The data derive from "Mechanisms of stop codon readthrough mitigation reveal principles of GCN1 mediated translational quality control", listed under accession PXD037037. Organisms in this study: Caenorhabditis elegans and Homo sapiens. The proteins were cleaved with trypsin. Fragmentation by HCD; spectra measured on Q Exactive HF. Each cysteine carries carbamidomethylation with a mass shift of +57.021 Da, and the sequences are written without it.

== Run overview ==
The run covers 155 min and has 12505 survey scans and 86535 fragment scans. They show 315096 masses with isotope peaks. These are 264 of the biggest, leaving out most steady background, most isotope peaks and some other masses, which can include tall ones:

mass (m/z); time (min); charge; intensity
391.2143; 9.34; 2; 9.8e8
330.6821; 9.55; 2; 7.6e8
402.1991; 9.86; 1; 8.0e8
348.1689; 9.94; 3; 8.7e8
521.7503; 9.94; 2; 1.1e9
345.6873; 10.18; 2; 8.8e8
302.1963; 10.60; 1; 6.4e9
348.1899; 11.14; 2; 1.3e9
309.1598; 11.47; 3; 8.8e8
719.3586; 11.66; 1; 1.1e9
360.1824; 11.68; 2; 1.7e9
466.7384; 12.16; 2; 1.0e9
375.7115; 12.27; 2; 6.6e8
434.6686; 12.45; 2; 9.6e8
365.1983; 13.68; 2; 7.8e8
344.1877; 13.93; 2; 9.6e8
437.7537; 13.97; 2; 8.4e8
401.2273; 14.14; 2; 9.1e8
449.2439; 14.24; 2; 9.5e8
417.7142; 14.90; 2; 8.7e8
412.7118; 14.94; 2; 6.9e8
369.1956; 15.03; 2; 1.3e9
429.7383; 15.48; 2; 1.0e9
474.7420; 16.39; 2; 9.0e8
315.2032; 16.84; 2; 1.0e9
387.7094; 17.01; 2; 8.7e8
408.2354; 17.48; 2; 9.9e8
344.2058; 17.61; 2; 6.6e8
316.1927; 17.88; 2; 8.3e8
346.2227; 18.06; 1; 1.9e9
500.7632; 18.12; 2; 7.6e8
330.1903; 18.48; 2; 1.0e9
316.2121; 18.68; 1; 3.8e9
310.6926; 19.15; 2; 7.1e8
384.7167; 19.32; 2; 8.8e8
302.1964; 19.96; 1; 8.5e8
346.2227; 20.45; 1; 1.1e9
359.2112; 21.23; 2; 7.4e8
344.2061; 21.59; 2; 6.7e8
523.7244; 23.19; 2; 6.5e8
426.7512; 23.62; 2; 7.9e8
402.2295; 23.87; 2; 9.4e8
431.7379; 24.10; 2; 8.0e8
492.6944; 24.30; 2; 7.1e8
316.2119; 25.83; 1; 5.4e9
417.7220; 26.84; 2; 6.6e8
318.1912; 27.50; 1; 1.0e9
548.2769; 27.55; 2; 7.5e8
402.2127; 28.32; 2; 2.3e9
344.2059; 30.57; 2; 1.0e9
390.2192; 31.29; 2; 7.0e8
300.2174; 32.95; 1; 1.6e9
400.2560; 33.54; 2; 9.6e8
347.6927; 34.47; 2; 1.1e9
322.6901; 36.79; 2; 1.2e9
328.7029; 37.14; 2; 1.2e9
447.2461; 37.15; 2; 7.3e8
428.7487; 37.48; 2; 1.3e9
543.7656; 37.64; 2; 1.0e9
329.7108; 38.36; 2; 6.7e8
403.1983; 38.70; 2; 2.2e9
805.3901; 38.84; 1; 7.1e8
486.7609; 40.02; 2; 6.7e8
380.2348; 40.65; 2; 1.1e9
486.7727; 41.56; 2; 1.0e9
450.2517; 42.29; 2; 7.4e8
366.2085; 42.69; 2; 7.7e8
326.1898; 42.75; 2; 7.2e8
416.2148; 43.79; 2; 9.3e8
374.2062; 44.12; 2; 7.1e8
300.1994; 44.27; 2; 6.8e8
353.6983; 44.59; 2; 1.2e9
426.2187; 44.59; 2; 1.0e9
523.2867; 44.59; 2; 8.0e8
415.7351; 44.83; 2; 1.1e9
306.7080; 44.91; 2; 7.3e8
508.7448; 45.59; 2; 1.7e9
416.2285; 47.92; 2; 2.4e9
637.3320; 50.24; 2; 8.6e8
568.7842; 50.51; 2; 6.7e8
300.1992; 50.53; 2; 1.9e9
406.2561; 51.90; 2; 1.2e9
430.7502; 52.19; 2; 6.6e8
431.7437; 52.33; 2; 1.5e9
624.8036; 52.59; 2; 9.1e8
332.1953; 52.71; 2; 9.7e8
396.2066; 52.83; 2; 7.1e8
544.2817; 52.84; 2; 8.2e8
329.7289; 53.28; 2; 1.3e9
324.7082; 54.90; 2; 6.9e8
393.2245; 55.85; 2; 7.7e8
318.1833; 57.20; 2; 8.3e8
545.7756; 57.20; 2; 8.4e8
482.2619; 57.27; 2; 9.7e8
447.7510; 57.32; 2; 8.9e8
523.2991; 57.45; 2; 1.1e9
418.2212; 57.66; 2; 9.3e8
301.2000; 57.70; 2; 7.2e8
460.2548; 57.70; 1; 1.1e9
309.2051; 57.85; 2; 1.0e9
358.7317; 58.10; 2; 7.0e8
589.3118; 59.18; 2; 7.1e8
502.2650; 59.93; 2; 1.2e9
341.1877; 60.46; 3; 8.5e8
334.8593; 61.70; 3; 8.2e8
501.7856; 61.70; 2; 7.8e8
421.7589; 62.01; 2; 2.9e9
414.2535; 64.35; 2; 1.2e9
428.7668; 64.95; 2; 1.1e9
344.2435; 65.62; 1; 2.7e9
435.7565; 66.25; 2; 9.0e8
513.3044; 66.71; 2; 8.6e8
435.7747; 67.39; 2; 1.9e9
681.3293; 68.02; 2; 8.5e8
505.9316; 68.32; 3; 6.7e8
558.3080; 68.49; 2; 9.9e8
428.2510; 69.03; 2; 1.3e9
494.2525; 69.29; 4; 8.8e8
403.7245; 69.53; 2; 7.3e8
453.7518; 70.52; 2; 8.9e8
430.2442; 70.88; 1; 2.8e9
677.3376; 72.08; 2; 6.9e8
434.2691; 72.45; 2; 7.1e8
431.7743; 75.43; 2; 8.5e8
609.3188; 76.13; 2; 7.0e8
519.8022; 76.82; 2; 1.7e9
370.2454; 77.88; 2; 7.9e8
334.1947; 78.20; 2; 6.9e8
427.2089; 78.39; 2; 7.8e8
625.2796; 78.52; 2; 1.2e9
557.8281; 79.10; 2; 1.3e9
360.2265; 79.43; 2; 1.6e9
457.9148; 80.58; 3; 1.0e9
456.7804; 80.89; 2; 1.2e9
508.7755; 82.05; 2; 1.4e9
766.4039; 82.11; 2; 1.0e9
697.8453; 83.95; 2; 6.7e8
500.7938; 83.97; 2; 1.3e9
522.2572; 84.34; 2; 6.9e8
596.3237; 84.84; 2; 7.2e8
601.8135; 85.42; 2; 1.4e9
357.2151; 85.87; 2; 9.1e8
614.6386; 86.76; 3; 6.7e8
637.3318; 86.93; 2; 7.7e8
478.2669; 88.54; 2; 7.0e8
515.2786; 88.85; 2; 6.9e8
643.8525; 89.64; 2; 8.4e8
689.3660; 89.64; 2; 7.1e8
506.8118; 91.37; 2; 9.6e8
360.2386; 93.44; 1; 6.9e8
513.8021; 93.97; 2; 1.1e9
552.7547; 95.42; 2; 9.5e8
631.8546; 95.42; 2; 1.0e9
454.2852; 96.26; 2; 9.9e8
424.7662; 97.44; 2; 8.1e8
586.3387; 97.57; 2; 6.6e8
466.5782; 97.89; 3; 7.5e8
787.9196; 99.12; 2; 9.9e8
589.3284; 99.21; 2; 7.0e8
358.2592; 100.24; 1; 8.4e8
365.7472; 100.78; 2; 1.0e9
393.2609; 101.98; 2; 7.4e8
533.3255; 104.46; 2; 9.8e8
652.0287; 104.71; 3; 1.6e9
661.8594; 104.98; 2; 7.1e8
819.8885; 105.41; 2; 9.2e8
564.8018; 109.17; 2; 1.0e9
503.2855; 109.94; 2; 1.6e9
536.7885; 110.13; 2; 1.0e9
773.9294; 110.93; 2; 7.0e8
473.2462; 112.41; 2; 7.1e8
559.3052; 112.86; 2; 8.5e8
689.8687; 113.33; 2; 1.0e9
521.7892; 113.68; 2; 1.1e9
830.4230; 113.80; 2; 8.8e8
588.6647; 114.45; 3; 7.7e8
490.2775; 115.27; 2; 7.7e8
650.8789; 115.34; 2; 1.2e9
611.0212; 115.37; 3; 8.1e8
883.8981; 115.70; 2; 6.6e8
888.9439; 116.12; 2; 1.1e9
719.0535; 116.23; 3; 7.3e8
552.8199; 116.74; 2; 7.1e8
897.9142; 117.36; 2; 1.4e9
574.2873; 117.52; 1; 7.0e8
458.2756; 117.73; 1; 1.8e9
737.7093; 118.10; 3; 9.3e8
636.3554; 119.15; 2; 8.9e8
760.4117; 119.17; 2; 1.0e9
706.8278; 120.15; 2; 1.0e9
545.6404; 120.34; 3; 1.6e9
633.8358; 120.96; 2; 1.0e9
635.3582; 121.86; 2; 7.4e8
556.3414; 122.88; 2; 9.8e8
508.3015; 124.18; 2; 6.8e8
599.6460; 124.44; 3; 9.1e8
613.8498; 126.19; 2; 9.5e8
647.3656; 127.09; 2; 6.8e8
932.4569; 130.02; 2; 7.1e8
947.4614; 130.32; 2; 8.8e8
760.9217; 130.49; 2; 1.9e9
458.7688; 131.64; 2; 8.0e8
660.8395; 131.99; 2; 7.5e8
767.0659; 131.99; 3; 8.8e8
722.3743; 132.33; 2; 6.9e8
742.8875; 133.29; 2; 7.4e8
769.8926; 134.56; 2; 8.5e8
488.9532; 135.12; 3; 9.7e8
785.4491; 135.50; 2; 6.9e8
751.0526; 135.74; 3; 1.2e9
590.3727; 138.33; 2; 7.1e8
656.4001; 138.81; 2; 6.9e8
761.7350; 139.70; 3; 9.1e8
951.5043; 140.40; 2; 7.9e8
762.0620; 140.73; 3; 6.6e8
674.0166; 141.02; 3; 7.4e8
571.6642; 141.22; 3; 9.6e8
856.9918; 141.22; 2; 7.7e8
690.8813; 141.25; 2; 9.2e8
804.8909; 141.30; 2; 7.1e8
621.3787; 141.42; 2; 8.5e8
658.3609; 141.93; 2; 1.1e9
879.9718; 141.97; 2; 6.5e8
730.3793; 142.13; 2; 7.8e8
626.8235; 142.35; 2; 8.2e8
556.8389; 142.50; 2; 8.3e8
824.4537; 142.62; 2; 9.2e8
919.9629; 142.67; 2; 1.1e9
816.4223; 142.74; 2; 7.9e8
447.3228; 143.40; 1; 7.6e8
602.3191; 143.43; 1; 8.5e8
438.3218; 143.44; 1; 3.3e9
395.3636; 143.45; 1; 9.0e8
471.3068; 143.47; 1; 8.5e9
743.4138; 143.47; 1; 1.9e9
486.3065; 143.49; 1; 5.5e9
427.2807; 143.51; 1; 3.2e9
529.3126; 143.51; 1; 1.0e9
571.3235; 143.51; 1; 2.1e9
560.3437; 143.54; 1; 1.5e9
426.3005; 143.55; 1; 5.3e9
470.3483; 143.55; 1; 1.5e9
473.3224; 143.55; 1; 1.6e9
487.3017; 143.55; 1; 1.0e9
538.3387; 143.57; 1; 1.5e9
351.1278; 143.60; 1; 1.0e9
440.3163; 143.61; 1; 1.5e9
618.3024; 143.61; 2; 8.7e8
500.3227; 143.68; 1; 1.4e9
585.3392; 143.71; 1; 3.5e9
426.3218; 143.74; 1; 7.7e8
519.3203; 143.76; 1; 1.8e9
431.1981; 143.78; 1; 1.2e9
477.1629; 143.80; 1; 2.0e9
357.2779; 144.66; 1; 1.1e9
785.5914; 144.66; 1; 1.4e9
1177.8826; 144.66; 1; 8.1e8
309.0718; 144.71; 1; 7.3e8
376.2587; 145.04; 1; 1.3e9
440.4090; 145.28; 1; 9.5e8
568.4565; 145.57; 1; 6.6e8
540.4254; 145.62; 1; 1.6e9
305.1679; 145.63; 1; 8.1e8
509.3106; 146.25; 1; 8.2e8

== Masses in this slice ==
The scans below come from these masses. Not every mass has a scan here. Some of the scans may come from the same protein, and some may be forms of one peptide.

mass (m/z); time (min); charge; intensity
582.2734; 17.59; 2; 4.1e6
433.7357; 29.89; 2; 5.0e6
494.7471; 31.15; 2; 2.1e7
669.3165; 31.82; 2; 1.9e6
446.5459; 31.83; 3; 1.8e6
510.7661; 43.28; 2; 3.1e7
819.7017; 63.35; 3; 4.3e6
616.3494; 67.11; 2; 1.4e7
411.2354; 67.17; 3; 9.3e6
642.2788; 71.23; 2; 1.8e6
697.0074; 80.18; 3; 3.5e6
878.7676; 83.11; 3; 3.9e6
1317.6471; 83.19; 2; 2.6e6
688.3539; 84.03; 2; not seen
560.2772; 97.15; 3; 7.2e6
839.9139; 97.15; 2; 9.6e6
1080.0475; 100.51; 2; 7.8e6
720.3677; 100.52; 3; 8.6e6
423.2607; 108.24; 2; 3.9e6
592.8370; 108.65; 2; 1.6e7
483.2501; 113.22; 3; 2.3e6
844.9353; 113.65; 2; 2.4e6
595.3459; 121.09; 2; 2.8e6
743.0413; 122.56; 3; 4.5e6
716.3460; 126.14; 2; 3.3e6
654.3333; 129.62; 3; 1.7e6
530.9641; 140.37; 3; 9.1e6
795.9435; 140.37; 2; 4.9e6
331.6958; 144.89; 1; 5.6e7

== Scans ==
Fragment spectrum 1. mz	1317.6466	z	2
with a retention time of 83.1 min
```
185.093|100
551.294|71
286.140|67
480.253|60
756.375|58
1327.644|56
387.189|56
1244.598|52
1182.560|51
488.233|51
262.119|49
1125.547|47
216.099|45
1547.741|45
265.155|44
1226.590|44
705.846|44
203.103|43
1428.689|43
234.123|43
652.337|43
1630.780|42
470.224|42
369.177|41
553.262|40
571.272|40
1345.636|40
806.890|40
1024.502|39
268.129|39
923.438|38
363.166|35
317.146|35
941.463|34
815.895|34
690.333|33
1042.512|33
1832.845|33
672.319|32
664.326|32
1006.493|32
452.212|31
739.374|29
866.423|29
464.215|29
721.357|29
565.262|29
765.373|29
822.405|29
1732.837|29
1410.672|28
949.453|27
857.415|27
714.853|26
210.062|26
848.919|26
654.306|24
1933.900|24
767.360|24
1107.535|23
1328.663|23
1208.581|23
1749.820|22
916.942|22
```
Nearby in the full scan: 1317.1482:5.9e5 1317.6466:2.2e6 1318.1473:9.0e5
Likeliest peptide: ITGAHATSTTTTTTTTTTTTTTTNFV with an M+1 precursor 90%
Source protein: MARVEL domain-containing protein (CELE_M106.8, B1Q251)
Ion assignments: {"y2": 265.155, "b5": 480.253, "b6": 551.294, "b7": 652.337, "b8": 739.374, "b10": 941.463, "b11": 1042.512, "b13": 1244.598, "b14": 1345.636, "b16": 1547.741, "b18": 1749.820, "y6-18": 664.326, "y7-18": 765.373, "y8-18": 866.423, "b8-18": 721.357, "b9-18": 822.405, "b10-18": 923.438, "b11-18": 1024.502, "b12-18": 1125.547, "b13-18": 1226.590, "b14-18": 1327.644, "b15-18": 1428.689, "b15-18^2": 714.853, "b17-18": 1630.780, "b17-18^2": 815.895, "b19-18": 1832.845, "b19-18^2": 916.942, "b20-18": 1933.900, "int TT-18": 185.093, "int TT": 203.103, "int TN": 216.099, "int NF-28": 234.123, "int NF": 262.119, "int TTN": 317.146, "int TNF": 363.166, "int TTNF": 464.215}

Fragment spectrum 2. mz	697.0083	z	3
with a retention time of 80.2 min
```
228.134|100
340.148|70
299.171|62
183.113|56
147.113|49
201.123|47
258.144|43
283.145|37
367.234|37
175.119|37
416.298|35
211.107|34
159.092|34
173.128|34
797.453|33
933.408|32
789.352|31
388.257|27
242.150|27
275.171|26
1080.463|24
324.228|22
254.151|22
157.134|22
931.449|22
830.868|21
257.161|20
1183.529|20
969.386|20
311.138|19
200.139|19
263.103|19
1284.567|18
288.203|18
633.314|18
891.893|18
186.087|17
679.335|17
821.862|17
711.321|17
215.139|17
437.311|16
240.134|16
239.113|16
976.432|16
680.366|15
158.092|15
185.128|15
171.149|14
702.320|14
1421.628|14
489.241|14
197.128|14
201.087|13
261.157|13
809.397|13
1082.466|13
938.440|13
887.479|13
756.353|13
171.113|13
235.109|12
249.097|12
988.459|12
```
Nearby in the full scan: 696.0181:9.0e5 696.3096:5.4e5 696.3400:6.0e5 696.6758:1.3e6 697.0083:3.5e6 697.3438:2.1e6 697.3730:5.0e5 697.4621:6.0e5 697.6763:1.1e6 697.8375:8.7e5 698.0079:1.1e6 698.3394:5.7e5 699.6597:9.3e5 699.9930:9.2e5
Likeliest peptide: LNAIQQHTNMEEYELQK 99%
Source protein: PET117 cytochrome c oxidase chaperone (C25H3.17, C8JQQ0)
Ion assignments: {"y1": 147.113, "y2": 275.171, "y3": 388.257, "y5": 680.366, "y6": 809.397, "y7": 938.440, "y9": 1183.529, "y10": 1284.567, "y11": 1421.628, "y11^2": 711.321, "y15^2": 931.449, "y16^2": 988.459, "b2": 228.134, "b3": 299.171, "y2-18": 257.161, "y2-17": 258.144, "y11-18^2": 702.320, "y13-17^2": 830.868, "b2-17": 211.107, "a2": 200.139}

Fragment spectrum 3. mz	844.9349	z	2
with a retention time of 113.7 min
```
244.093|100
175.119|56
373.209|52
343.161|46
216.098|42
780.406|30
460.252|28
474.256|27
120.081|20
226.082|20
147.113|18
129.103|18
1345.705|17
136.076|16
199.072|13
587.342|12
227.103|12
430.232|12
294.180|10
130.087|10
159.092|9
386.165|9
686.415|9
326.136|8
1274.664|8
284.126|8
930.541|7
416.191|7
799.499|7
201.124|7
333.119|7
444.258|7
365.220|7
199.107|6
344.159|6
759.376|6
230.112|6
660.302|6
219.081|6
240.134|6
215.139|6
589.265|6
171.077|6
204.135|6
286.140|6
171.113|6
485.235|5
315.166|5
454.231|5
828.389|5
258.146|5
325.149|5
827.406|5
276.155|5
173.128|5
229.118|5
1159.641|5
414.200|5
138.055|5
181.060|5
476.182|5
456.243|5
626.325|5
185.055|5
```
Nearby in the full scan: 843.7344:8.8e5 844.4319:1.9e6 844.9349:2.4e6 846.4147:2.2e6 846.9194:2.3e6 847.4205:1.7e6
Likeliest peptide: NEVADTQMLVLTPEK with an M+1 precursor 99%
Source protein: Activating signal cointegrator 1 complex subunit 3 (CELE_Y54E2A.4, Q9XWI1)
Ion assignments: {"y1": 147.113, "y2": 276.155, "y3": 373.209, "y4": 474.256, "y5": 587.342, "y6": 686.415, "y7": 799.499, "y8": 930.541, "y10": 1159.641, "y11": 1274.664, "y12": 1345.705, "b2": 244.093, "b3": 343.161, "b4": 414.200, "y1-18": 129.103, "y1-17": 130.087, "y2-18": 258.146, "y4-18": 456.243, "b2-18": 226.082, "b3-18": 325.149, "b3-17": 326.136, "a2": 216.098, "a3": 315.166, "int VA": 171.113, "int TP": 199.107, "int EV-28": 201.124, "int LT": 215.139, "int PE": 227.103, "int EV": 229.118, "int TQ": 230.112, "int VAD": 286.140, "int DTQM": 476.182}

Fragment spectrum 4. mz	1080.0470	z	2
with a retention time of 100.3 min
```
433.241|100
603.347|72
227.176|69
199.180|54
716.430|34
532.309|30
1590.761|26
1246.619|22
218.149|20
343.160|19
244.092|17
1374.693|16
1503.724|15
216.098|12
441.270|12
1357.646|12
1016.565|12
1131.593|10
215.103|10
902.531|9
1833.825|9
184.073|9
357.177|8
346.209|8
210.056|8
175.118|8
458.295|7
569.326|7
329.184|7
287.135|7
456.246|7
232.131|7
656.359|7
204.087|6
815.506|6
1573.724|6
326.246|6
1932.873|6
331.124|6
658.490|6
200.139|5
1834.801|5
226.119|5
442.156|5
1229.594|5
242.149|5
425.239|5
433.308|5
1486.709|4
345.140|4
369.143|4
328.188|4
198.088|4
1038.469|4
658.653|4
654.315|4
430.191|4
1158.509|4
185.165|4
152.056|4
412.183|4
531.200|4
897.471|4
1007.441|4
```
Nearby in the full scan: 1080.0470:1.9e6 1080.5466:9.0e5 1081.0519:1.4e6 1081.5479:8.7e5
Likeliest peptide: LIVDQSEQDDNSVIAVSQAK 99%
Source protein: Transitional endoplasmic reticulum ATPase homolog 1 (cdc-48.1, P54811)
Ion assignments: {"y2": 218.149, "y3": 346.209, "y4": 433.241, "y5": 532.309, "y6": 603.347, "y7": 716.430, "y8": 815.506, "y9": 902.531, "y10": 1016.565, "y11": 1131.593, "y12": 1246.619, "y13": 1374.693, "y14": 1503.724, "y15": 1590.761, "y17": 1833.825, "b2": 227.176, "b3": 326.246, "b4": 441.270, "b5": 569.326, "b6": 656.359, "y2-18": 200.139, "y3-17": 329.184, "y12-17": 1229.594, "y13-17": 1357.646, "y14-17": 1486.709, "y15-17": 1573.724, "a2": 199.180, "int QS-18": 198.088, "int VD": 215.103, "int QS": 216.098, "int DQ": 244.092, "int SQA": 287.135, "int IVD": 328.188, "int DQS": 331.124, "int VDQ": 343.160, "int QSE": 345.140, "int VDQS": 430.191, "int IVDQ": 456.246}

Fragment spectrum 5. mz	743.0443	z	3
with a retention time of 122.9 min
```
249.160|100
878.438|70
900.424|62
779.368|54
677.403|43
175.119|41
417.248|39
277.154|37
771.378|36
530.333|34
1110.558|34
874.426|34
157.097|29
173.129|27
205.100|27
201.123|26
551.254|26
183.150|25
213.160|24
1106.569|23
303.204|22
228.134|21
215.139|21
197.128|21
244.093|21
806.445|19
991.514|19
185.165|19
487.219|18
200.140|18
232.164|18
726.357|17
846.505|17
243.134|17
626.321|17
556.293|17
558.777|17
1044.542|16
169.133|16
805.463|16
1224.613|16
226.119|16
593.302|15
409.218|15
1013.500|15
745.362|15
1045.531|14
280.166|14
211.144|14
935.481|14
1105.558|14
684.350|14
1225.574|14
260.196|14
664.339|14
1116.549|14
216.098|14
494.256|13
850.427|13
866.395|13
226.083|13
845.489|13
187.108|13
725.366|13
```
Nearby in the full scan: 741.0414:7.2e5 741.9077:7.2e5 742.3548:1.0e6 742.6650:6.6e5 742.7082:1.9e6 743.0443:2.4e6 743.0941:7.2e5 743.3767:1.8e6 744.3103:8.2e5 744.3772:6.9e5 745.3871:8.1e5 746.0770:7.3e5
Likeliest peptide: YLTM(+15.99)LVHQNPIESQFYAR with an M+1 precursor 99%
Source protein: Activating signal cointegrator 1 complex subunit 3 (CELE_Y54E2A.4, Q9XWI1)
Ion assignments: {"y1": 175.119, "y3": 409.218, "y4": 556.293, "y5": 684.350, "y6": 771.378, "y7": 900.424, "y8": 1013.500, "y9": 1110.558, "y10": 1224.613, "y12^2": 745.362, "b2": 277.154, "b9": 1116.549, "b9^2": 558.777, "a2": 249.160}

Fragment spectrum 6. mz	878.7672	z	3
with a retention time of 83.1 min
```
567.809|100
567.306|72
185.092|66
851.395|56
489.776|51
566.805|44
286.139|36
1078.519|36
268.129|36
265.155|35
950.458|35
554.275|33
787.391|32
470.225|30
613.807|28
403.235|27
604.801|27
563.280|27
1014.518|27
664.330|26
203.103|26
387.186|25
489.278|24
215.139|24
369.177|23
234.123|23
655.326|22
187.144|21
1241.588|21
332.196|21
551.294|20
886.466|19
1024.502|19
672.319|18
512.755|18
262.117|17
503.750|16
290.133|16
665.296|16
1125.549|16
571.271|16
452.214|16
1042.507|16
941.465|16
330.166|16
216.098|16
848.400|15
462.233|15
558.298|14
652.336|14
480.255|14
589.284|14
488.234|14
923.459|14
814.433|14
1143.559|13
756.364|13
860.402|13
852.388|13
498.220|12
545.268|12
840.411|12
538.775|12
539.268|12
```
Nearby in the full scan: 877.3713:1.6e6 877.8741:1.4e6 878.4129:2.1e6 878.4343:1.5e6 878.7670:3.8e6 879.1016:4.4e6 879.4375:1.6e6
Likeliest peptide: ITGAHATSTTTTTTTTTTTTTTTNFV with an M+1 precursor 90%
Source protein: MARVEL domain-containing protein (CELE_M106.8, B1Q251)
Ion assignments: {"y2": 265.155, "b2": 215.139, "b5": 480.255, "b6": 551.294, "b7": 652.336, "b9": 840.411, "b10": 941.465, "b11": 1042.507, "b12": 1143.559, "y4-18": 462.233, "y5-18": 563.280, "y6-18": 664.330, "b10-18": 923.459, "b11-18": 1024.502, "b11-18^2": 512.755, "b12-18": 1125.549, "b13-18^2": 613.807, "a2": 187.144, "a11": 1014.518, "int TST": 290.133}

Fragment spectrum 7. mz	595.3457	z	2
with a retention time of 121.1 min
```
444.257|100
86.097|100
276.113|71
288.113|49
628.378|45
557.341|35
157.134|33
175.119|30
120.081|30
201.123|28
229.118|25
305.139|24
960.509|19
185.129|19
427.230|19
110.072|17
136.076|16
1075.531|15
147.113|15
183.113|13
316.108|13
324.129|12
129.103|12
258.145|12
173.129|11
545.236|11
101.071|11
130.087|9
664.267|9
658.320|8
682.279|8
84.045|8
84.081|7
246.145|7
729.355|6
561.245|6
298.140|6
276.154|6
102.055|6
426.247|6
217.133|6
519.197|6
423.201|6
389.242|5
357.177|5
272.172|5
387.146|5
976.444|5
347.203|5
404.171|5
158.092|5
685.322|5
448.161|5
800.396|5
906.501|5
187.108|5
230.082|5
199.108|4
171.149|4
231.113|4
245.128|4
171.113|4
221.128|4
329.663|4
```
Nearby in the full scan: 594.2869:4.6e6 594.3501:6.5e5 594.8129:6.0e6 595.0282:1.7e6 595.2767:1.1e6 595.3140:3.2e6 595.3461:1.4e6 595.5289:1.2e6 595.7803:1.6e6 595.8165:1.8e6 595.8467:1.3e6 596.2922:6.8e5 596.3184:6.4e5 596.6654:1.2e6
Likeliest peptide: AIVEQLFIEK 99%
Source protein: Activating signal cointegrator 1 complex subunit 3 (CELE_Y54E2A.4, Q9XWI1)
Ion assignments: {"y1": 147.113, "y2": 276.154, "y3": 389.242, "y7": 906.501, "b2": 185.129, "y1-18": 129.103, "y1-17": 130.087, "y2-18": 258.145, "a2": 157.134, "int VEQ": 357.177, "imm. E-18": 84.045, "imm. K-17": 84.081, "imm. L/I": 86.097, "imm. Q": 101.071, "imm. E": 102.055, "imm. F": 120.081}

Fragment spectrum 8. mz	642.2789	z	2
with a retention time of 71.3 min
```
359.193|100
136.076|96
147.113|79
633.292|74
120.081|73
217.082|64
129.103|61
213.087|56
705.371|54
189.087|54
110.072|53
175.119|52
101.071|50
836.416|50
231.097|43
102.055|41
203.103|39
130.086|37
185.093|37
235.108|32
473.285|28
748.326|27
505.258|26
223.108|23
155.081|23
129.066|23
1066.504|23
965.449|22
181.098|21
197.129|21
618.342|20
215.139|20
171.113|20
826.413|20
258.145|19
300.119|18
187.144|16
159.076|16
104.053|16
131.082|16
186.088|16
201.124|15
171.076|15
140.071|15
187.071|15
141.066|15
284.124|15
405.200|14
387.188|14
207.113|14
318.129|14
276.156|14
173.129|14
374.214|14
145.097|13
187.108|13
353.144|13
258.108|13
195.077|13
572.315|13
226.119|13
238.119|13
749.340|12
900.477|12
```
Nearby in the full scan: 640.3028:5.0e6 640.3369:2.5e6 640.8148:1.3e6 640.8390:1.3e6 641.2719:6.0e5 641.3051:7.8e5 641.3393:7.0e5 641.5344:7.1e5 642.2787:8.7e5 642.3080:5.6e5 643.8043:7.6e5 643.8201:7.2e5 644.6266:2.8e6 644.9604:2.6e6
Likeliest peptide: ETASFDPMEEK 99%
Source protein: CABIT domain-containing protein (C35E7.6, O61770)
Ion assignments: {"y1": 147.113, "y2": 276.156, "y3": 405.200, "y5": 633.292, "b2": 231.097, "y1-18": 129.103, "y1-17": 130.086, "y2-18": 258.145, "y3-18": 387.188, "b2-18": 213.087, "b3-18": 284.124, "a1": 102.055, "a2": 203.103, "imm. M": 104.053, "imm. F": 120.081}

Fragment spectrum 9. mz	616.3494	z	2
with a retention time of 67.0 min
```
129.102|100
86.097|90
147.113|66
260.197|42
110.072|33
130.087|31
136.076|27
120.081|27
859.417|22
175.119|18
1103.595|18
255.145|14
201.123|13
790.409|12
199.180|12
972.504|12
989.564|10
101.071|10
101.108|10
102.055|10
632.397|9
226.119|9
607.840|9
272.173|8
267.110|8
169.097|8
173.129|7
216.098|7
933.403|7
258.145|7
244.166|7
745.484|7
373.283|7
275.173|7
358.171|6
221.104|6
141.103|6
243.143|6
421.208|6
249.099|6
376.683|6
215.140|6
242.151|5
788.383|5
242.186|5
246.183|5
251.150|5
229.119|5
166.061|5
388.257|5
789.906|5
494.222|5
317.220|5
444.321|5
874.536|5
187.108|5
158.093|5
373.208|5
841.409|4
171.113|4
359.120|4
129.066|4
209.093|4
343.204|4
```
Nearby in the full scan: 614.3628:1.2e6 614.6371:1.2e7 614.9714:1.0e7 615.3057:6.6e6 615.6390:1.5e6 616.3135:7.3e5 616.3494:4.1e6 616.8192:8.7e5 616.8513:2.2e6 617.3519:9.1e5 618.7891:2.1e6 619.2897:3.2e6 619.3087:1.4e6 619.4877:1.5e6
Likeliest peptide: KNDELSTAILK 99%
Source protein: Transitional endoplasmic reticulum ATPase homolog 1 (cdc-48.1, P54811)
Ion assignments: {"y1": 147.113, "y2": 260.197, "y3": 373.283, "y4": 444.321, "y6": 632.397, "y7": 745.484, "y8": 874.536, "y9": 989.564, "y10": 1103.595, "b2": 243.143, "b3": 358.171, "b7": 788.383, "b8": 859.417, "b9": 972.504, "y1-18": 129.102, "y1-17": 130.087, "y2-18": 242.186, "b2-17": 226.119, "b8-18": 841.409, "b8-18^2": 421.208, "a1": 101.108, "p-17^2": 607.840, "int LS-28": 173.129, "int LS": 201.123, "int NDE": 359.120, "int LSTA": 373.208, "imm. L/I": 86.097, "imm. E": 102.055}

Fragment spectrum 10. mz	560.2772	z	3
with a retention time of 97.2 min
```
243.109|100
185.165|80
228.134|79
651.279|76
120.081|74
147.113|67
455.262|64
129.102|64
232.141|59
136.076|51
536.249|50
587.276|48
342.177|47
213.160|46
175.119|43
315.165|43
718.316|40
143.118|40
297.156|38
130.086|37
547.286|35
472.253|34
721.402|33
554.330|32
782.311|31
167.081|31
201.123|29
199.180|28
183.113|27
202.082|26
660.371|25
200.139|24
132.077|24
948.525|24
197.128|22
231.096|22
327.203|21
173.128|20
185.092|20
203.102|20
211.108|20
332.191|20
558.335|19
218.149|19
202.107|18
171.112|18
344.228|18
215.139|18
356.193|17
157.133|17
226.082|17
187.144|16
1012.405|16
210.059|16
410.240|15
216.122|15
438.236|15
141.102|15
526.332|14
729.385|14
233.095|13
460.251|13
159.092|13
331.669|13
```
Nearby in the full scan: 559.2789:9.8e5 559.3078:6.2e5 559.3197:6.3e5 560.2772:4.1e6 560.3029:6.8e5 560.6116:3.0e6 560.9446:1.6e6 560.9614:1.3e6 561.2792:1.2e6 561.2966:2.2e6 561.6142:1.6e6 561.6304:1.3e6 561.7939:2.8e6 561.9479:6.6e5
Likeliest peptide: VINQVLTEMDGM(+15.99)NAK 99%
Source protein: Transitional endoplasmic reticulum ATPase homolog 1 (cdc-48.1, P54811) (or a close relative)
Ion assignments: {"y1": 147.113, "y2": 218.149, "y3": 332.191, "y5": 536.249, "y6": 651.279, "y7": 782.311, "y9": 1012.405, "b2": 213.160, "b3": 327.203, "b4": 455.262, "b5": 554.330, "y1-18": 129.102, "y1-17": 130.086, "y2-18": 200.139, "y2-17": 201.123, "y3-17": 315.165, "y5-64": 472.253, "y6-64": 587.276, "y7-64": 718.316, "b4-17": 438.236, "a2": 185.165, "a5": 526.332, "int NQV": 342.177, "int INQ": 356.193}

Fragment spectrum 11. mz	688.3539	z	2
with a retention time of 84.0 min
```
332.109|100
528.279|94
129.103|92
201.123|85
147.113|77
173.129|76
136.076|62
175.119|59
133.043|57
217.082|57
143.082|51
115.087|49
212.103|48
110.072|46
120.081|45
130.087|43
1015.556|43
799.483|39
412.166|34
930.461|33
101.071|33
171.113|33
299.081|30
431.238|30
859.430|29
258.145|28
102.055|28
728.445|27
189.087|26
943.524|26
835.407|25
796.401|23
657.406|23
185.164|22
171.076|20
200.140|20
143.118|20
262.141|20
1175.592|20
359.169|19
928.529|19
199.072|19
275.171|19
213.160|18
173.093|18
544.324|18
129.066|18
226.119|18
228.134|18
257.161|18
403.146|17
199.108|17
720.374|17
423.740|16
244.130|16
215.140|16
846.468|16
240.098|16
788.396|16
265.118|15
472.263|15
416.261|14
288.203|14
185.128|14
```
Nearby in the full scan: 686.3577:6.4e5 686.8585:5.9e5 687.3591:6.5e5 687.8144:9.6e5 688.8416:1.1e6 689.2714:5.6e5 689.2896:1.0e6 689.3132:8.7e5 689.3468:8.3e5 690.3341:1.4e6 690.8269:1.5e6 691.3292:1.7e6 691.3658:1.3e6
Likeliest peptide: SLCSEAALQQIR 60% / SLCSEAAIQQIR 40%
The I/L forms fit the peaks equally well.
Source protein: Transitional endoplasmic reticulum ATPase homolog 1 (cdc-48.1, P54811) (or a close relative)
Ion assignments for the first candidate: {"y1": 175.119, "y2": 288.203, "y3": 416.261, "y4": 544.324, "y5": 657.406, "y6": 728.445, "y7": 799.483, "y8": 928.529, "y9": 1015.556, "y10": 1175.592, "b2": 201.123, "a2": 173.129, "imm. Q": 101.071, "imm. E": 102.055, "imm. C(cam)": 133.043}

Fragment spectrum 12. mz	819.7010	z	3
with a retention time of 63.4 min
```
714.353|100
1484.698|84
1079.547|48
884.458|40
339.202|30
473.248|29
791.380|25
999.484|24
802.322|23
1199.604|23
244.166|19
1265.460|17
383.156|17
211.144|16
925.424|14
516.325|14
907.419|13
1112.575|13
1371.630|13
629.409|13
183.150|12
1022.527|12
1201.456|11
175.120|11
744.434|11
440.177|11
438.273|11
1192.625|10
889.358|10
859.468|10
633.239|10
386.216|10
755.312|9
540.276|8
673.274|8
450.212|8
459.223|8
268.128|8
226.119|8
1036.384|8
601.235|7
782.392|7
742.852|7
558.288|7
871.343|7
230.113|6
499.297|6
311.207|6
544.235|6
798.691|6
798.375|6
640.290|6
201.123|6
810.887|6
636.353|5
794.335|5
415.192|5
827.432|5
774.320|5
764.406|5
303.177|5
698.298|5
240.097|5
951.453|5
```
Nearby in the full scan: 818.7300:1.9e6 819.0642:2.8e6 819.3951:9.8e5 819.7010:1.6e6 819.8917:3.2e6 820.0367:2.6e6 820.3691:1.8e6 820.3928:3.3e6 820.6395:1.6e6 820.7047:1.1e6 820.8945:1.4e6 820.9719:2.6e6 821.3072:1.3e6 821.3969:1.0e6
Likeliest peptide: REEEEESM(+15.99)NDIGYDDLGGVRK 99%
Source protein: Transitional endoplasmic reticulum ATPase homolog 1 (cdc-48.1, P54811)
Ion assignments: {"y5": 516.325, "y6": 629.409, "y7": 744.434, "y8": 859.468, "y9": 1022.527, "y10": 1079.547, "y10^2": 540.276, "y11": 1192.625, "b3": 415.192, "b4": 544.235, "b5": 673.274, "b6": 802.322, "b7": 889.358, "b8": 1036.384, "b10": 1265.460, "b10^2": 633.239, "y5-17": 499.297, "b7-18": 871.343, "b10-64": 1201.456}

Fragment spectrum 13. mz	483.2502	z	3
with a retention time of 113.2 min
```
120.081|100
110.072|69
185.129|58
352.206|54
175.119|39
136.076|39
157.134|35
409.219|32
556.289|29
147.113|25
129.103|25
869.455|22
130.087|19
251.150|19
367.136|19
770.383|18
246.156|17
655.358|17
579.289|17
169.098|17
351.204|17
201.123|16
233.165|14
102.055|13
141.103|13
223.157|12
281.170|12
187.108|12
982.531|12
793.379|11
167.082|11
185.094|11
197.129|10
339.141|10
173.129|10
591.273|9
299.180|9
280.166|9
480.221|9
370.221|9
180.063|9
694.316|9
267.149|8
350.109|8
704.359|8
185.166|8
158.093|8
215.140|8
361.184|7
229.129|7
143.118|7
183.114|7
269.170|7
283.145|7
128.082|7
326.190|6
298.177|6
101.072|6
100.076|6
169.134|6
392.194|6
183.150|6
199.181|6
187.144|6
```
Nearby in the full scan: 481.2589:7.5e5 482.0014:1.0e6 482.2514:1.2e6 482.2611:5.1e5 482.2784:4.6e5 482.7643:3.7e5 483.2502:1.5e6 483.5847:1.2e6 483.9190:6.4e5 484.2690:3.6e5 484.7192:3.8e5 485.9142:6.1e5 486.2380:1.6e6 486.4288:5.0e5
Likeliest peptide: VN(+0.98)NHLVDVFYAR 55% / VNN(+0.98)HLVDVFYAR 45%
The peaks do not settle the modification site.
Source protein: Nucleolin homolog 1 (nucl-1, O45181)
Ion assignments for the first candidate: {"y1": 175.119, "y2": 246.156, "y3": 409.219, "y4": 556.289, "y5": 655.358, "y6": 770.383, "y7": 869.455, "y8": 982.531, "b5": 579.289, "b7": 793.379, "y1-17": 158.093, "y2-17": 229.129, "y3-17": 392.194, "a2": 187.108, "int HL-28": 223.157, "int HL": 251.150, "int N(+0.98)NH": 367.136, "int N(+0.98)NHL": 480.221, "imm. H": 110.072, "imm. F": 120.081, "imm. Y": 136.076}

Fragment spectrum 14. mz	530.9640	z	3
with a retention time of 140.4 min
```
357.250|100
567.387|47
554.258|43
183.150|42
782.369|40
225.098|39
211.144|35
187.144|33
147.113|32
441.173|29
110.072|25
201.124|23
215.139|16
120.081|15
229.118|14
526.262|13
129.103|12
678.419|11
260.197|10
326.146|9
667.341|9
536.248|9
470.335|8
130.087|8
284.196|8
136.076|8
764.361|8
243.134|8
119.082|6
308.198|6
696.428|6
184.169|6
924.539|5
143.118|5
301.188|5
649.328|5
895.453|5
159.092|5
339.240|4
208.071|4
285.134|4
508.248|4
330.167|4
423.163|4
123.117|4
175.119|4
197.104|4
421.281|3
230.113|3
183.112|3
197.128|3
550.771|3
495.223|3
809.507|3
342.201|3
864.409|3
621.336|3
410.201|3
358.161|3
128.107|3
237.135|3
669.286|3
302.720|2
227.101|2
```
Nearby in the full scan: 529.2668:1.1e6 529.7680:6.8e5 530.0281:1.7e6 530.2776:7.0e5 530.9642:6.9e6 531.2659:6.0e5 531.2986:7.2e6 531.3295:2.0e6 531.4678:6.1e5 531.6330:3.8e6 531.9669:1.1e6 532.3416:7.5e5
Likeliest peptide: SHTDLLDLEPLPIK 99%
Source protein: Activating signal cointegrator 1 complex subunit 3 (CELE_Y54E2A.4, Q9XWI1)
Ion assignments: {"y1": 147.113, "y2": 260.197, "y3": 357.250, "y4": 470.335, "y5": 567.387, "y5^2": 284.196, "y6": 696.428, "y7": 809.507, "y8": 924.539, "b2": 225.098, "b3": 326.146, "b4": 441.173, "b5": 554.258, "b6": 667.341, "b7": 782.369, "b8": 895.453, "y1-18": 129.103, "y1-17": 130.087, "y3-18": 339.240, "y6-18": 678.419, "b4-18": 423.163, "b5-18": 536.248, "b6-18": 649.328, "b7-18": 764.361, "a2": 197.104, "a5": 526.262, "int PL-28": 183.150, "int DL-28": 201.124, "int PL": 211.144, "int LE-28": 215.139, "int EP": 227.101, "int DL": 229.118, "int LE": 243.134, "int PLP": 308.198, "int TDL": 330.167, "int DLL": 342.201, "int DLE": 358.161, "int PLPI": 421.281, "imm. H": 110.072}

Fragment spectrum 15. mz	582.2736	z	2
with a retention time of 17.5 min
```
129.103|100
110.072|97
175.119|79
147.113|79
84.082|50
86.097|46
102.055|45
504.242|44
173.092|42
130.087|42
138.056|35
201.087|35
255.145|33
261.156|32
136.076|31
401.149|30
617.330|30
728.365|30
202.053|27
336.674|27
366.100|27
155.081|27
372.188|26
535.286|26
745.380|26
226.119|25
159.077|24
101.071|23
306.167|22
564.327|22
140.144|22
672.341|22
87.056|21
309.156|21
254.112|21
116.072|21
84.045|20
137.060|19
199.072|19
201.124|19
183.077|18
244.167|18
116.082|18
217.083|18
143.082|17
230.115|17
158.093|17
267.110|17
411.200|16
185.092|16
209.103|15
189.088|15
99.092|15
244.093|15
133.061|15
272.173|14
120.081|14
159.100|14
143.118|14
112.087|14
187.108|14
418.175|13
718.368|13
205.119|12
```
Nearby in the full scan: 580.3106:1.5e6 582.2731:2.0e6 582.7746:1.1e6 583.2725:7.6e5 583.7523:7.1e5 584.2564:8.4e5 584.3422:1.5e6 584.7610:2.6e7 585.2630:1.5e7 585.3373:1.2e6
Likeliest peptide: EAAM(+15.99)QLDQNK 99%
Source protein: Activating signal cointegrator 1 complex subunit 3 (CELE_Y54E2A.4, Q9XWI1)
Ion assignments: {"y1": 147.113, "y2": 261.156, "y4": 504.242, "y5": 617.330, "y6": 745.380, "b2": 201.087, "y1-18": 129.103, "y1-17": 130.087, "y3-17": 372.188, "y6-17": 728.365, "b2-18": 183.077, "b3-18": 254.112, "b4-18": 401.149, "a1": 102.055, "a2": 173.092, "int AAM(+15.99)Q": 418.175, "imm. E-18": 84.045, "imm. K-17": 84.082, "imm. L/I": 86.097, "imm. N": 87.056, "imm. Q": 101.071}

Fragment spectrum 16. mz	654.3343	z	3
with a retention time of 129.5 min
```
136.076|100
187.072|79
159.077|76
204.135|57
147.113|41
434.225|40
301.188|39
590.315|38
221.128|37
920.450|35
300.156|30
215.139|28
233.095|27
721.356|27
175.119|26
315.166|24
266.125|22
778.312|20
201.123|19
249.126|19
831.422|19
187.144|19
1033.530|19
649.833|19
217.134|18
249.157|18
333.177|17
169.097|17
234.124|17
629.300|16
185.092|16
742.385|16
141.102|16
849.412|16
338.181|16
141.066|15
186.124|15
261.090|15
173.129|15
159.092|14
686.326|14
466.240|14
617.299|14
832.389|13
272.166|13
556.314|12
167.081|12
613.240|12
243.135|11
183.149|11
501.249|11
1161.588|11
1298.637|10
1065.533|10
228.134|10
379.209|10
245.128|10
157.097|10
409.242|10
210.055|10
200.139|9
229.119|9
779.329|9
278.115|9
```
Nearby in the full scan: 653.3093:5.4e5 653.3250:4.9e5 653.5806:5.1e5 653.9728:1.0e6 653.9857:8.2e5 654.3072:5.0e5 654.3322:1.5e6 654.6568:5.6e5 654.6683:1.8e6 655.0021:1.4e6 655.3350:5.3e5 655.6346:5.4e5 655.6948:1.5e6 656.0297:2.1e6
Likeliest peptide: DALYSIHQIAQMGVTEGK 99%
Source protein: Cysteine protease atg-4.1 (atg-4.1, K8ESC5)
Ion assignments: {"y1": 147.113, "y2": 204.135, "y3": 333.177, "y4": 434.225, "y6": 590.315, "y7": 721.356, "y8": 849.412, "y9": 920.450, "y10": 1033.530, "y11": 1161.588, "y12^2": 649.833, "y15^2": 831.422, "b2": 187.072, "b3": 300.156, "y2-18": 186.124, "y3-18": 315.166, "y8-17": 832.389, "a2": 159.077, "int GV": 157.097, "int SI-28": 173.129, "int SI": 201.123, "int HQ": 266.125, "int SIH": 338.181, "int IHQ": 379.209, "int SIHQ": 466.240, "int YSIH": 501.249, "imm. Y": 136.076}

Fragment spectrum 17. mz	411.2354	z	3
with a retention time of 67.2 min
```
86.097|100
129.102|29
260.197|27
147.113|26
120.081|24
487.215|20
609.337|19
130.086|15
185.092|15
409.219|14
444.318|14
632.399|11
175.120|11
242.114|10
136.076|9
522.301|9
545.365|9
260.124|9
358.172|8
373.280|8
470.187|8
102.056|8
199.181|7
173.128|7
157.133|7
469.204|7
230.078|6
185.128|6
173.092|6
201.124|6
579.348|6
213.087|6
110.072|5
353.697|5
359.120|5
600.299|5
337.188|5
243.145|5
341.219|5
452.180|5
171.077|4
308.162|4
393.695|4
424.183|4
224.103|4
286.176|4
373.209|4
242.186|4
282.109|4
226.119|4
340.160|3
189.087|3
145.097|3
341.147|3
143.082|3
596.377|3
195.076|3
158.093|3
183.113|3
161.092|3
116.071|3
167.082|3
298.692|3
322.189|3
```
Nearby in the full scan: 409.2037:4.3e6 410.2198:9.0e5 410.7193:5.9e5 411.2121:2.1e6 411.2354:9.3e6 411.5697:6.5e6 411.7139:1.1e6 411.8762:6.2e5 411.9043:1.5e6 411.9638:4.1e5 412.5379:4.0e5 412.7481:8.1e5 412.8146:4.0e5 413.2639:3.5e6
Same neutral mass as scan 9, in a different charge state and at about the same time. Recurring here: scan 9's b2, b3, y1, y2, y3, y4 and y6.
Likeliest peptide: KNDELSTAILK 99%
Source protein: Transitional endoplasmic reticulum ATPase homolog 1 (cdc-48.1, P54811)
Ion assignments: {"y1": 147.113, "y2": 260.197, "y3": 373.280, "y4": 444.318, "y5": 545.365, "y6": 632.399, "b2": 243.145, "b3": 358.172, "b4": 487.215, "b5": 600.299, "y1-18": 129.102, "y1-17": 130.086, "y2-18": 242.186, "b2-17": 226.119, "b3-18": 340.160, "b3-17": 341.147, "b3-17^2": 171.077, "b4-18": 469.204, "b4-17": 470.187, "int TA-28": 145.097, "int AI-28": 157.133, "int ST-28": 161.092, "int TA": 173.092, "int LS-28": 173.128, "int LS-18": 183.113, "int AI": 185.128, "int ST": 189.087, "int LS": 201.124, "int ND": 230.078, "int STA-18": 242.114, "int STA": 260.124, "int TAI": 286.176, "int NDE": 359.120, "int LSTA": 373.209, "imm. L/I": 86.097, "imm. E": 102.056}

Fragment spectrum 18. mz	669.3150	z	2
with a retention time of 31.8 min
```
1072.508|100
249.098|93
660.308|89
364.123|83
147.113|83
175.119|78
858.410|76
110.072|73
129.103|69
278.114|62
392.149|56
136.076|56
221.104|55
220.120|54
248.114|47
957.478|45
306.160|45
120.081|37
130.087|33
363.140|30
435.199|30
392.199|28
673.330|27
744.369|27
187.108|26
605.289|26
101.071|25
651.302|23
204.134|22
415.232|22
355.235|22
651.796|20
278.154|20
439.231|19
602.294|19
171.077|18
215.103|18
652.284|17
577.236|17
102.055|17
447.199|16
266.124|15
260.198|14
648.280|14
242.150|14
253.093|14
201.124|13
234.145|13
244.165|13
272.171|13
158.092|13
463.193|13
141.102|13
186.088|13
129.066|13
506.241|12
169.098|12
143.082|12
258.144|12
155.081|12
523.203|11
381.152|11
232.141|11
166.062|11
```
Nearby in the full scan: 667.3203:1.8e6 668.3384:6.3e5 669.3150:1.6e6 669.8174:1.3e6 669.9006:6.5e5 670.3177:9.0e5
Likeliest peptide: QHDVNAAYYTR 99%
Source protein: Myosin IA (hum-5, G5ECZ0)
Ion assignments: {"y1": 175.119, "y3": 439.231, "y4": 602.294, "y5": 673.330, "y6": 744.369, "y7": 858.410, "y8": 957.478, "y9": 1072.508, "y10^2": 605.289, "b2": 266.124, "b3": 381.152, "y1-17": 158.092, "b2-18": 248.114, "b2-17": 249.098, "b3-18": 363.140, "b3-17": 364.123, "b4-17": 463.193, "b5-17": 577.236, "b6-17": 648.280, "a1": 101.071, "p-18^2": 660.308, "int AA": 143.082, "int NA": 186.088, "int DV-28": 187.108, "int DV": 215.103, "int HD": 253.093, "imm. H": 110.072, "imm. Y": 136.076}

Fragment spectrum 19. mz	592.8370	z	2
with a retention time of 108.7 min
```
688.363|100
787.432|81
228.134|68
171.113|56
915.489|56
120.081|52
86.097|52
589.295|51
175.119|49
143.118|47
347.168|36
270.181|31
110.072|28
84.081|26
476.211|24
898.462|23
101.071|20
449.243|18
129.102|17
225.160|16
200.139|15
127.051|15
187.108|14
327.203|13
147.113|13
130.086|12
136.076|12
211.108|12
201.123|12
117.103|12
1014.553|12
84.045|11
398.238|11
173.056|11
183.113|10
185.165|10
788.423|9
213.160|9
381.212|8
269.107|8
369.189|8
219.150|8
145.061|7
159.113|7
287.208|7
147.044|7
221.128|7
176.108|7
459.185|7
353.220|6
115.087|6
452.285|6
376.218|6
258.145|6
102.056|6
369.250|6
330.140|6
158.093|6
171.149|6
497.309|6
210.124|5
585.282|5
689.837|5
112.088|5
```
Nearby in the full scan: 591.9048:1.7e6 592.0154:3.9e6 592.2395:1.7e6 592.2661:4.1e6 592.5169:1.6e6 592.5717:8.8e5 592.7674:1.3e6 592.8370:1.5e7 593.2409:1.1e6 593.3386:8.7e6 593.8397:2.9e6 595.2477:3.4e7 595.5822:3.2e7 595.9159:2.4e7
Likeliest peptide: GLVQVVIEGDR 99%
Source protein: MARVEL domain-containing protein (CELE_M106.8, B1Q251)
Ion assignments: {"y1": 175.119, "y3": 347.168, "y4": 476.211, "y5": 589.295, "y6": 688.363, "y7": 787.432, "y8": 915.489, "y9": 1014.553, "b2": 171.113, "b3": 270.181, "b4": 398.238, "b5": 497.309, "y1-17": 158.093, "y3-17": 330.140, "y4-17": 459.185, "y8-17": 898.462, "y8-18^2": 449.243, "b4-17": 381.212, "a2": 143.118, "int GD-28": 145.061, "int GD": 173.056, "int LV-28": 185.165, "int VQ-28": 200.139, "int LV": 213.160, "int VQ": 228.134, "int VQV": 327.203, "imm. E-18": 84.045, "imm. L/I": 86.097, "imm. Q": 101.071, "imm. E": 102.056, "imm. R-17": 112.088}

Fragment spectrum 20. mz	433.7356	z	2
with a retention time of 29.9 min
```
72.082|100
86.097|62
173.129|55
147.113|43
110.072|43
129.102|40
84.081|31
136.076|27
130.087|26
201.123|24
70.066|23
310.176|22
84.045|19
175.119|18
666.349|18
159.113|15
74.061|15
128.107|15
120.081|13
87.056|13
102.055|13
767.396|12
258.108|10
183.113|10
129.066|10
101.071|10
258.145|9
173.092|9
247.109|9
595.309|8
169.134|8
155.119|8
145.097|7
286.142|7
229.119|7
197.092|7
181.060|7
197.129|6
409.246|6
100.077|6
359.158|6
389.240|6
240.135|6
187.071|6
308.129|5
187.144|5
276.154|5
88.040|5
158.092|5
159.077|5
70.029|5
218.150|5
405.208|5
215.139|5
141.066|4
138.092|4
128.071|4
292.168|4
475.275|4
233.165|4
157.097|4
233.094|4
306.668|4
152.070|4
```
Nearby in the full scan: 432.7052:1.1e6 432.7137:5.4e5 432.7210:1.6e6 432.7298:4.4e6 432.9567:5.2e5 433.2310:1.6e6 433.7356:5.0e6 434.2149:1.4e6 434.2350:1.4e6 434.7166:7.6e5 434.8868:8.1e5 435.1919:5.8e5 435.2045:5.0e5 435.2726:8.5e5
Likeliest peptide: VTAGEVYK 99%
Source protein: Activating signal cointegrator 1 complex subunit 3 (CELE_Y54E2A.4, Q9XWI1)
Ion assignments: {"y1": 147.113, "y2": 310.176, "y3": 409.246, "y5": 595.309, "y6": 666.349, "y7": 767.396, "b2": 201.123, "y1-18": 129.102, "y1-17": 130.087, "y2-18": 292.168, "b2-18": 183.113, "a2": 173.129, "int AGE": 258.108, "int GEV": 286.142, "int TAGE": 359.158, "imm. V": 72.082, "imm. T": 74.061, "imm. E-18": 84.045, "imm. K-17": 84.081, "imm. E": 102.055, "imm. Y": 136.076}

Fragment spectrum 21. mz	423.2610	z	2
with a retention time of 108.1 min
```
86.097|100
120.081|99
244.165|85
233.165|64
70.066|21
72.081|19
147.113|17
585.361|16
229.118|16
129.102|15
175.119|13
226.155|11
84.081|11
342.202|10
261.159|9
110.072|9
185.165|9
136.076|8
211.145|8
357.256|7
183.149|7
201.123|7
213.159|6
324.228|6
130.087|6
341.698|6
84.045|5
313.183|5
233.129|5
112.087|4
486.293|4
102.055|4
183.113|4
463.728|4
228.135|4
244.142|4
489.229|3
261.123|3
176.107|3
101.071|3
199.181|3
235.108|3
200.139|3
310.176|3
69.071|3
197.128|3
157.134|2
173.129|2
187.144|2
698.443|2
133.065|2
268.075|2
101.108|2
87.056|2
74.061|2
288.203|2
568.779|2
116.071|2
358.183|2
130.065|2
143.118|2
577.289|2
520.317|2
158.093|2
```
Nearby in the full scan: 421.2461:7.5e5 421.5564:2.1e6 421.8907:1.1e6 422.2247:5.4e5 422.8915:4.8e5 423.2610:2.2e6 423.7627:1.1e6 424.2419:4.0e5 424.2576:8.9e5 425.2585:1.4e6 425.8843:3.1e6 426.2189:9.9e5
Likeliest peptide: FIVEIPK 99%
Source protein: CUB-like domain-containing protein (CELE_K10D11.6, O17949)
Ion assignments: {"y1": 147.113, "y2": 244.165, "y4": 486.293, "y5": 585.361, "y6": 698.443, "b2": 261.159, "y1-18": 129.102, "y1-17": 130.087, "y2-18": 226.155, "a2": 233.165, "int IP-28": 183.149, "int IV-28": 185.165, "int VE-28": 201.123, "int IP": 211.145, "int IV": 213.159, "int VE": 229.118, "int IVE": 342.202, "imm. P": 70.066, "imm. V": 72.081, "imm. E-18": 84.045, "imm. K-17": 84.081, "imm. L/I": 86.097, "imm. K": 101.108, "imm. E": 102.055, "imm. F": 120.081}

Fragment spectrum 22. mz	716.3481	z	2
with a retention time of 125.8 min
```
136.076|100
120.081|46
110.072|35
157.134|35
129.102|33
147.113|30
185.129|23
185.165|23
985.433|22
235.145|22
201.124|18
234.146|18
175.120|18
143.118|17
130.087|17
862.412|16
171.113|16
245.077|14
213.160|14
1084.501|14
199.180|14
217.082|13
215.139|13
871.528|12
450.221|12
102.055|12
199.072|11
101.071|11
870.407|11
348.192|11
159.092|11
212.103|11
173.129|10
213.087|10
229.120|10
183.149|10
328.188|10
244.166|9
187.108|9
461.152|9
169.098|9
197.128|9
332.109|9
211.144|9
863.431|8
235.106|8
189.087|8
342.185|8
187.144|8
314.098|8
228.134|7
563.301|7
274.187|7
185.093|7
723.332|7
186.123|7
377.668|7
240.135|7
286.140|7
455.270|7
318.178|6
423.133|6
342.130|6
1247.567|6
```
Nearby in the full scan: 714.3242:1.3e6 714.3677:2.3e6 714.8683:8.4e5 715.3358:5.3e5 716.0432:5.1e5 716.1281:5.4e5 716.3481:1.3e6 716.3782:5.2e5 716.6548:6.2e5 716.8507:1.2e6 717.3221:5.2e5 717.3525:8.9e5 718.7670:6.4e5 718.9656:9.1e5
Likeliest peptide: ALYVDFCLSESK 99%
Source protein: Nucleolin homolog 1 (nucl-1, O45181)
Ion assignments: {"y1": 147.113, "y2": 234.146, "y4": 450.221, "y5": 563.301, "y6": 723.332, "y7": 870.407, "y8": 985.433, "y9": 1084.501, "y10": 1247.567, "b2": 185.129, "b3": 348.192, "y1-18": 129.102, "y1-17": 130.087, "a2": 157.134, "int DFC": 423.133, "imm. E": 102.055, "imm. F": 120.081, "imm. Y": 136.076}

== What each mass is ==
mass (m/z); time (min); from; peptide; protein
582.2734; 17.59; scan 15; EAAM(+15.99)QLDQNK; Activating signal cointegrator 1 complex subunit 3 (Q9XWI1)
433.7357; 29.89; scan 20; VTAGEVYK; Activating signal cointegrator 1 complex subunit 3 (Q9XWI1)
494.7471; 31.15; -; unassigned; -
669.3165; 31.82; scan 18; QHDVNAAYYTR; hum-5
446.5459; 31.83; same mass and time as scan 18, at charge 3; QHDVNAAYYTR; hum-5
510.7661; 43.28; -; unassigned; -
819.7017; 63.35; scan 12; REEEEESM(+15.99)NDIGYDDLGGVRK; cdc-48.1
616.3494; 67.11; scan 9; KNDELSTAILK; cdc-48.1
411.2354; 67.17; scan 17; KNDELSTAILK; cdc-48.1
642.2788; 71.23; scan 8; ETASFDPMEEK; C35E7.6
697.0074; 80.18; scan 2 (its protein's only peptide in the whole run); LNAIQQHTNMEEYELQK; C25H3.17 (rests on one peptide)
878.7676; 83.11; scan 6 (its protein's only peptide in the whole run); ITGAHATSTTTTTTTTTTTTTTTNFV with an M+1 precursor; MARVEL domain-containing protein (B1Q251) (rests on one peptide)
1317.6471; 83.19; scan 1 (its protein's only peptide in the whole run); ITGAHATSTTTTTTTTTTTTTTTNFV with an M+1 precursor; MARVEL domain-containing protein (B1Q251) (rests on one peptide)
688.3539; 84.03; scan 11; SLCSEAALQQIR (I or L uncertain); cdc-48.1 (or a close relative)
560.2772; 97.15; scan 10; VINQVLTEMDGM(+15.99)NAK; cdc-48.1 (or a close relative)
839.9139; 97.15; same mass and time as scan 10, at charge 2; VINQVLTEMDGM(+15.99)NAK; cdc-48.1 (or a close relative)
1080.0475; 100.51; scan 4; LIVDQSEQDDNSVIAVSQAK; cdc-48.1
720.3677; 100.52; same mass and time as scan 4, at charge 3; LIVDQSEQDDNSVIAVSQAK; cdc-48.1
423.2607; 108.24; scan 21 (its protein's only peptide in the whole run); FIVEIPK; CUB-like domain-containing protein (O17949) (rests on one peptide)
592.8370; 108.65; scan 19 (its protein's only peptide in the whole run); GLVQVVIEGDR; MARVEL domain-containing protein (B1Q251) (rests on one peptide)
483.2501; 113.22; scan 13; VN(+0.98)NHLVDVFYAR (site uncertain); nucl-1
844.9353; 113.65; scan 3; NEVADTQMLVLTPEK with an M+1 precursor; Activating signal cointegrator 1 complex subunit 3 (Q9XWI1)
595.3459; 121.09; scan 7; AIVEQLFIEK; Activating signal cointegrator 1 complex subunit 3 (Q9XWI1)
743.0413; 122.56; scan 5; YLTM(+15.99)LVHQNPIESQFYAR with an M+1 precursor; Activating signal cointegrator 1 complex subunit 3 (Q9XWI1)
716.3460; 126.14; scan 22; ALYVDFCLSESK; nucl-1
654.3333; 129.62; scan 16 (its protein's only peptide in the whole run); DALYSIHQIAQMGVTEGK; atg-4.1 (rests on one peptide)
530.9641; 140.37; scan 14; SHTDLLDLEPLPIK; Activating signal cointegrator 1 complex subunit 3 (Q9XWI1)
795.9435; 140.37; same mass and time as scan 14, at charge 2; SHTDLLDLEPLPIK; Activating signal cointegrator 1 complex subunit 3 (Q9XWI1)
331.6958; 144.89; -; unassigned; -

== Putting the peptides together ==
- Scans 1, 6 and 19: 2 peptides of MARVEL domain-containing protein (CELE_M106.8, B1Q251). These scans cover residues 159-169 and 173-198 of its 198 residues.
- Scans 3, 5, 7, 14, 15 and 20: 6 peptides of Activating signal cointegrator 1 complex subunit 3 (CELE_Y54E2A.4, Q9XWI1). These scans cover residues 409-423, 716-733, 796-805, 1151-1164, 1485-1494 and 1914-1921 of its 2017 residues.
- Scans 4, 9, 10, 11, 12 and 17: 5 peptides of Transitional endoplasmic reticulum ATPase homolog 1 (cdc-48.1, P54811). These scans cover residues 14-24, 32-51, 197-217, 419-430 and 607-621 of its 809 residues. 2 of the peptides could also come from a close relative.
- Scans 13 and 22: 2 peptides of Nucleolin homolog 1 (nucl-1, O45181). These scans cover residues 614-625 and 701-712 of its 798 residues.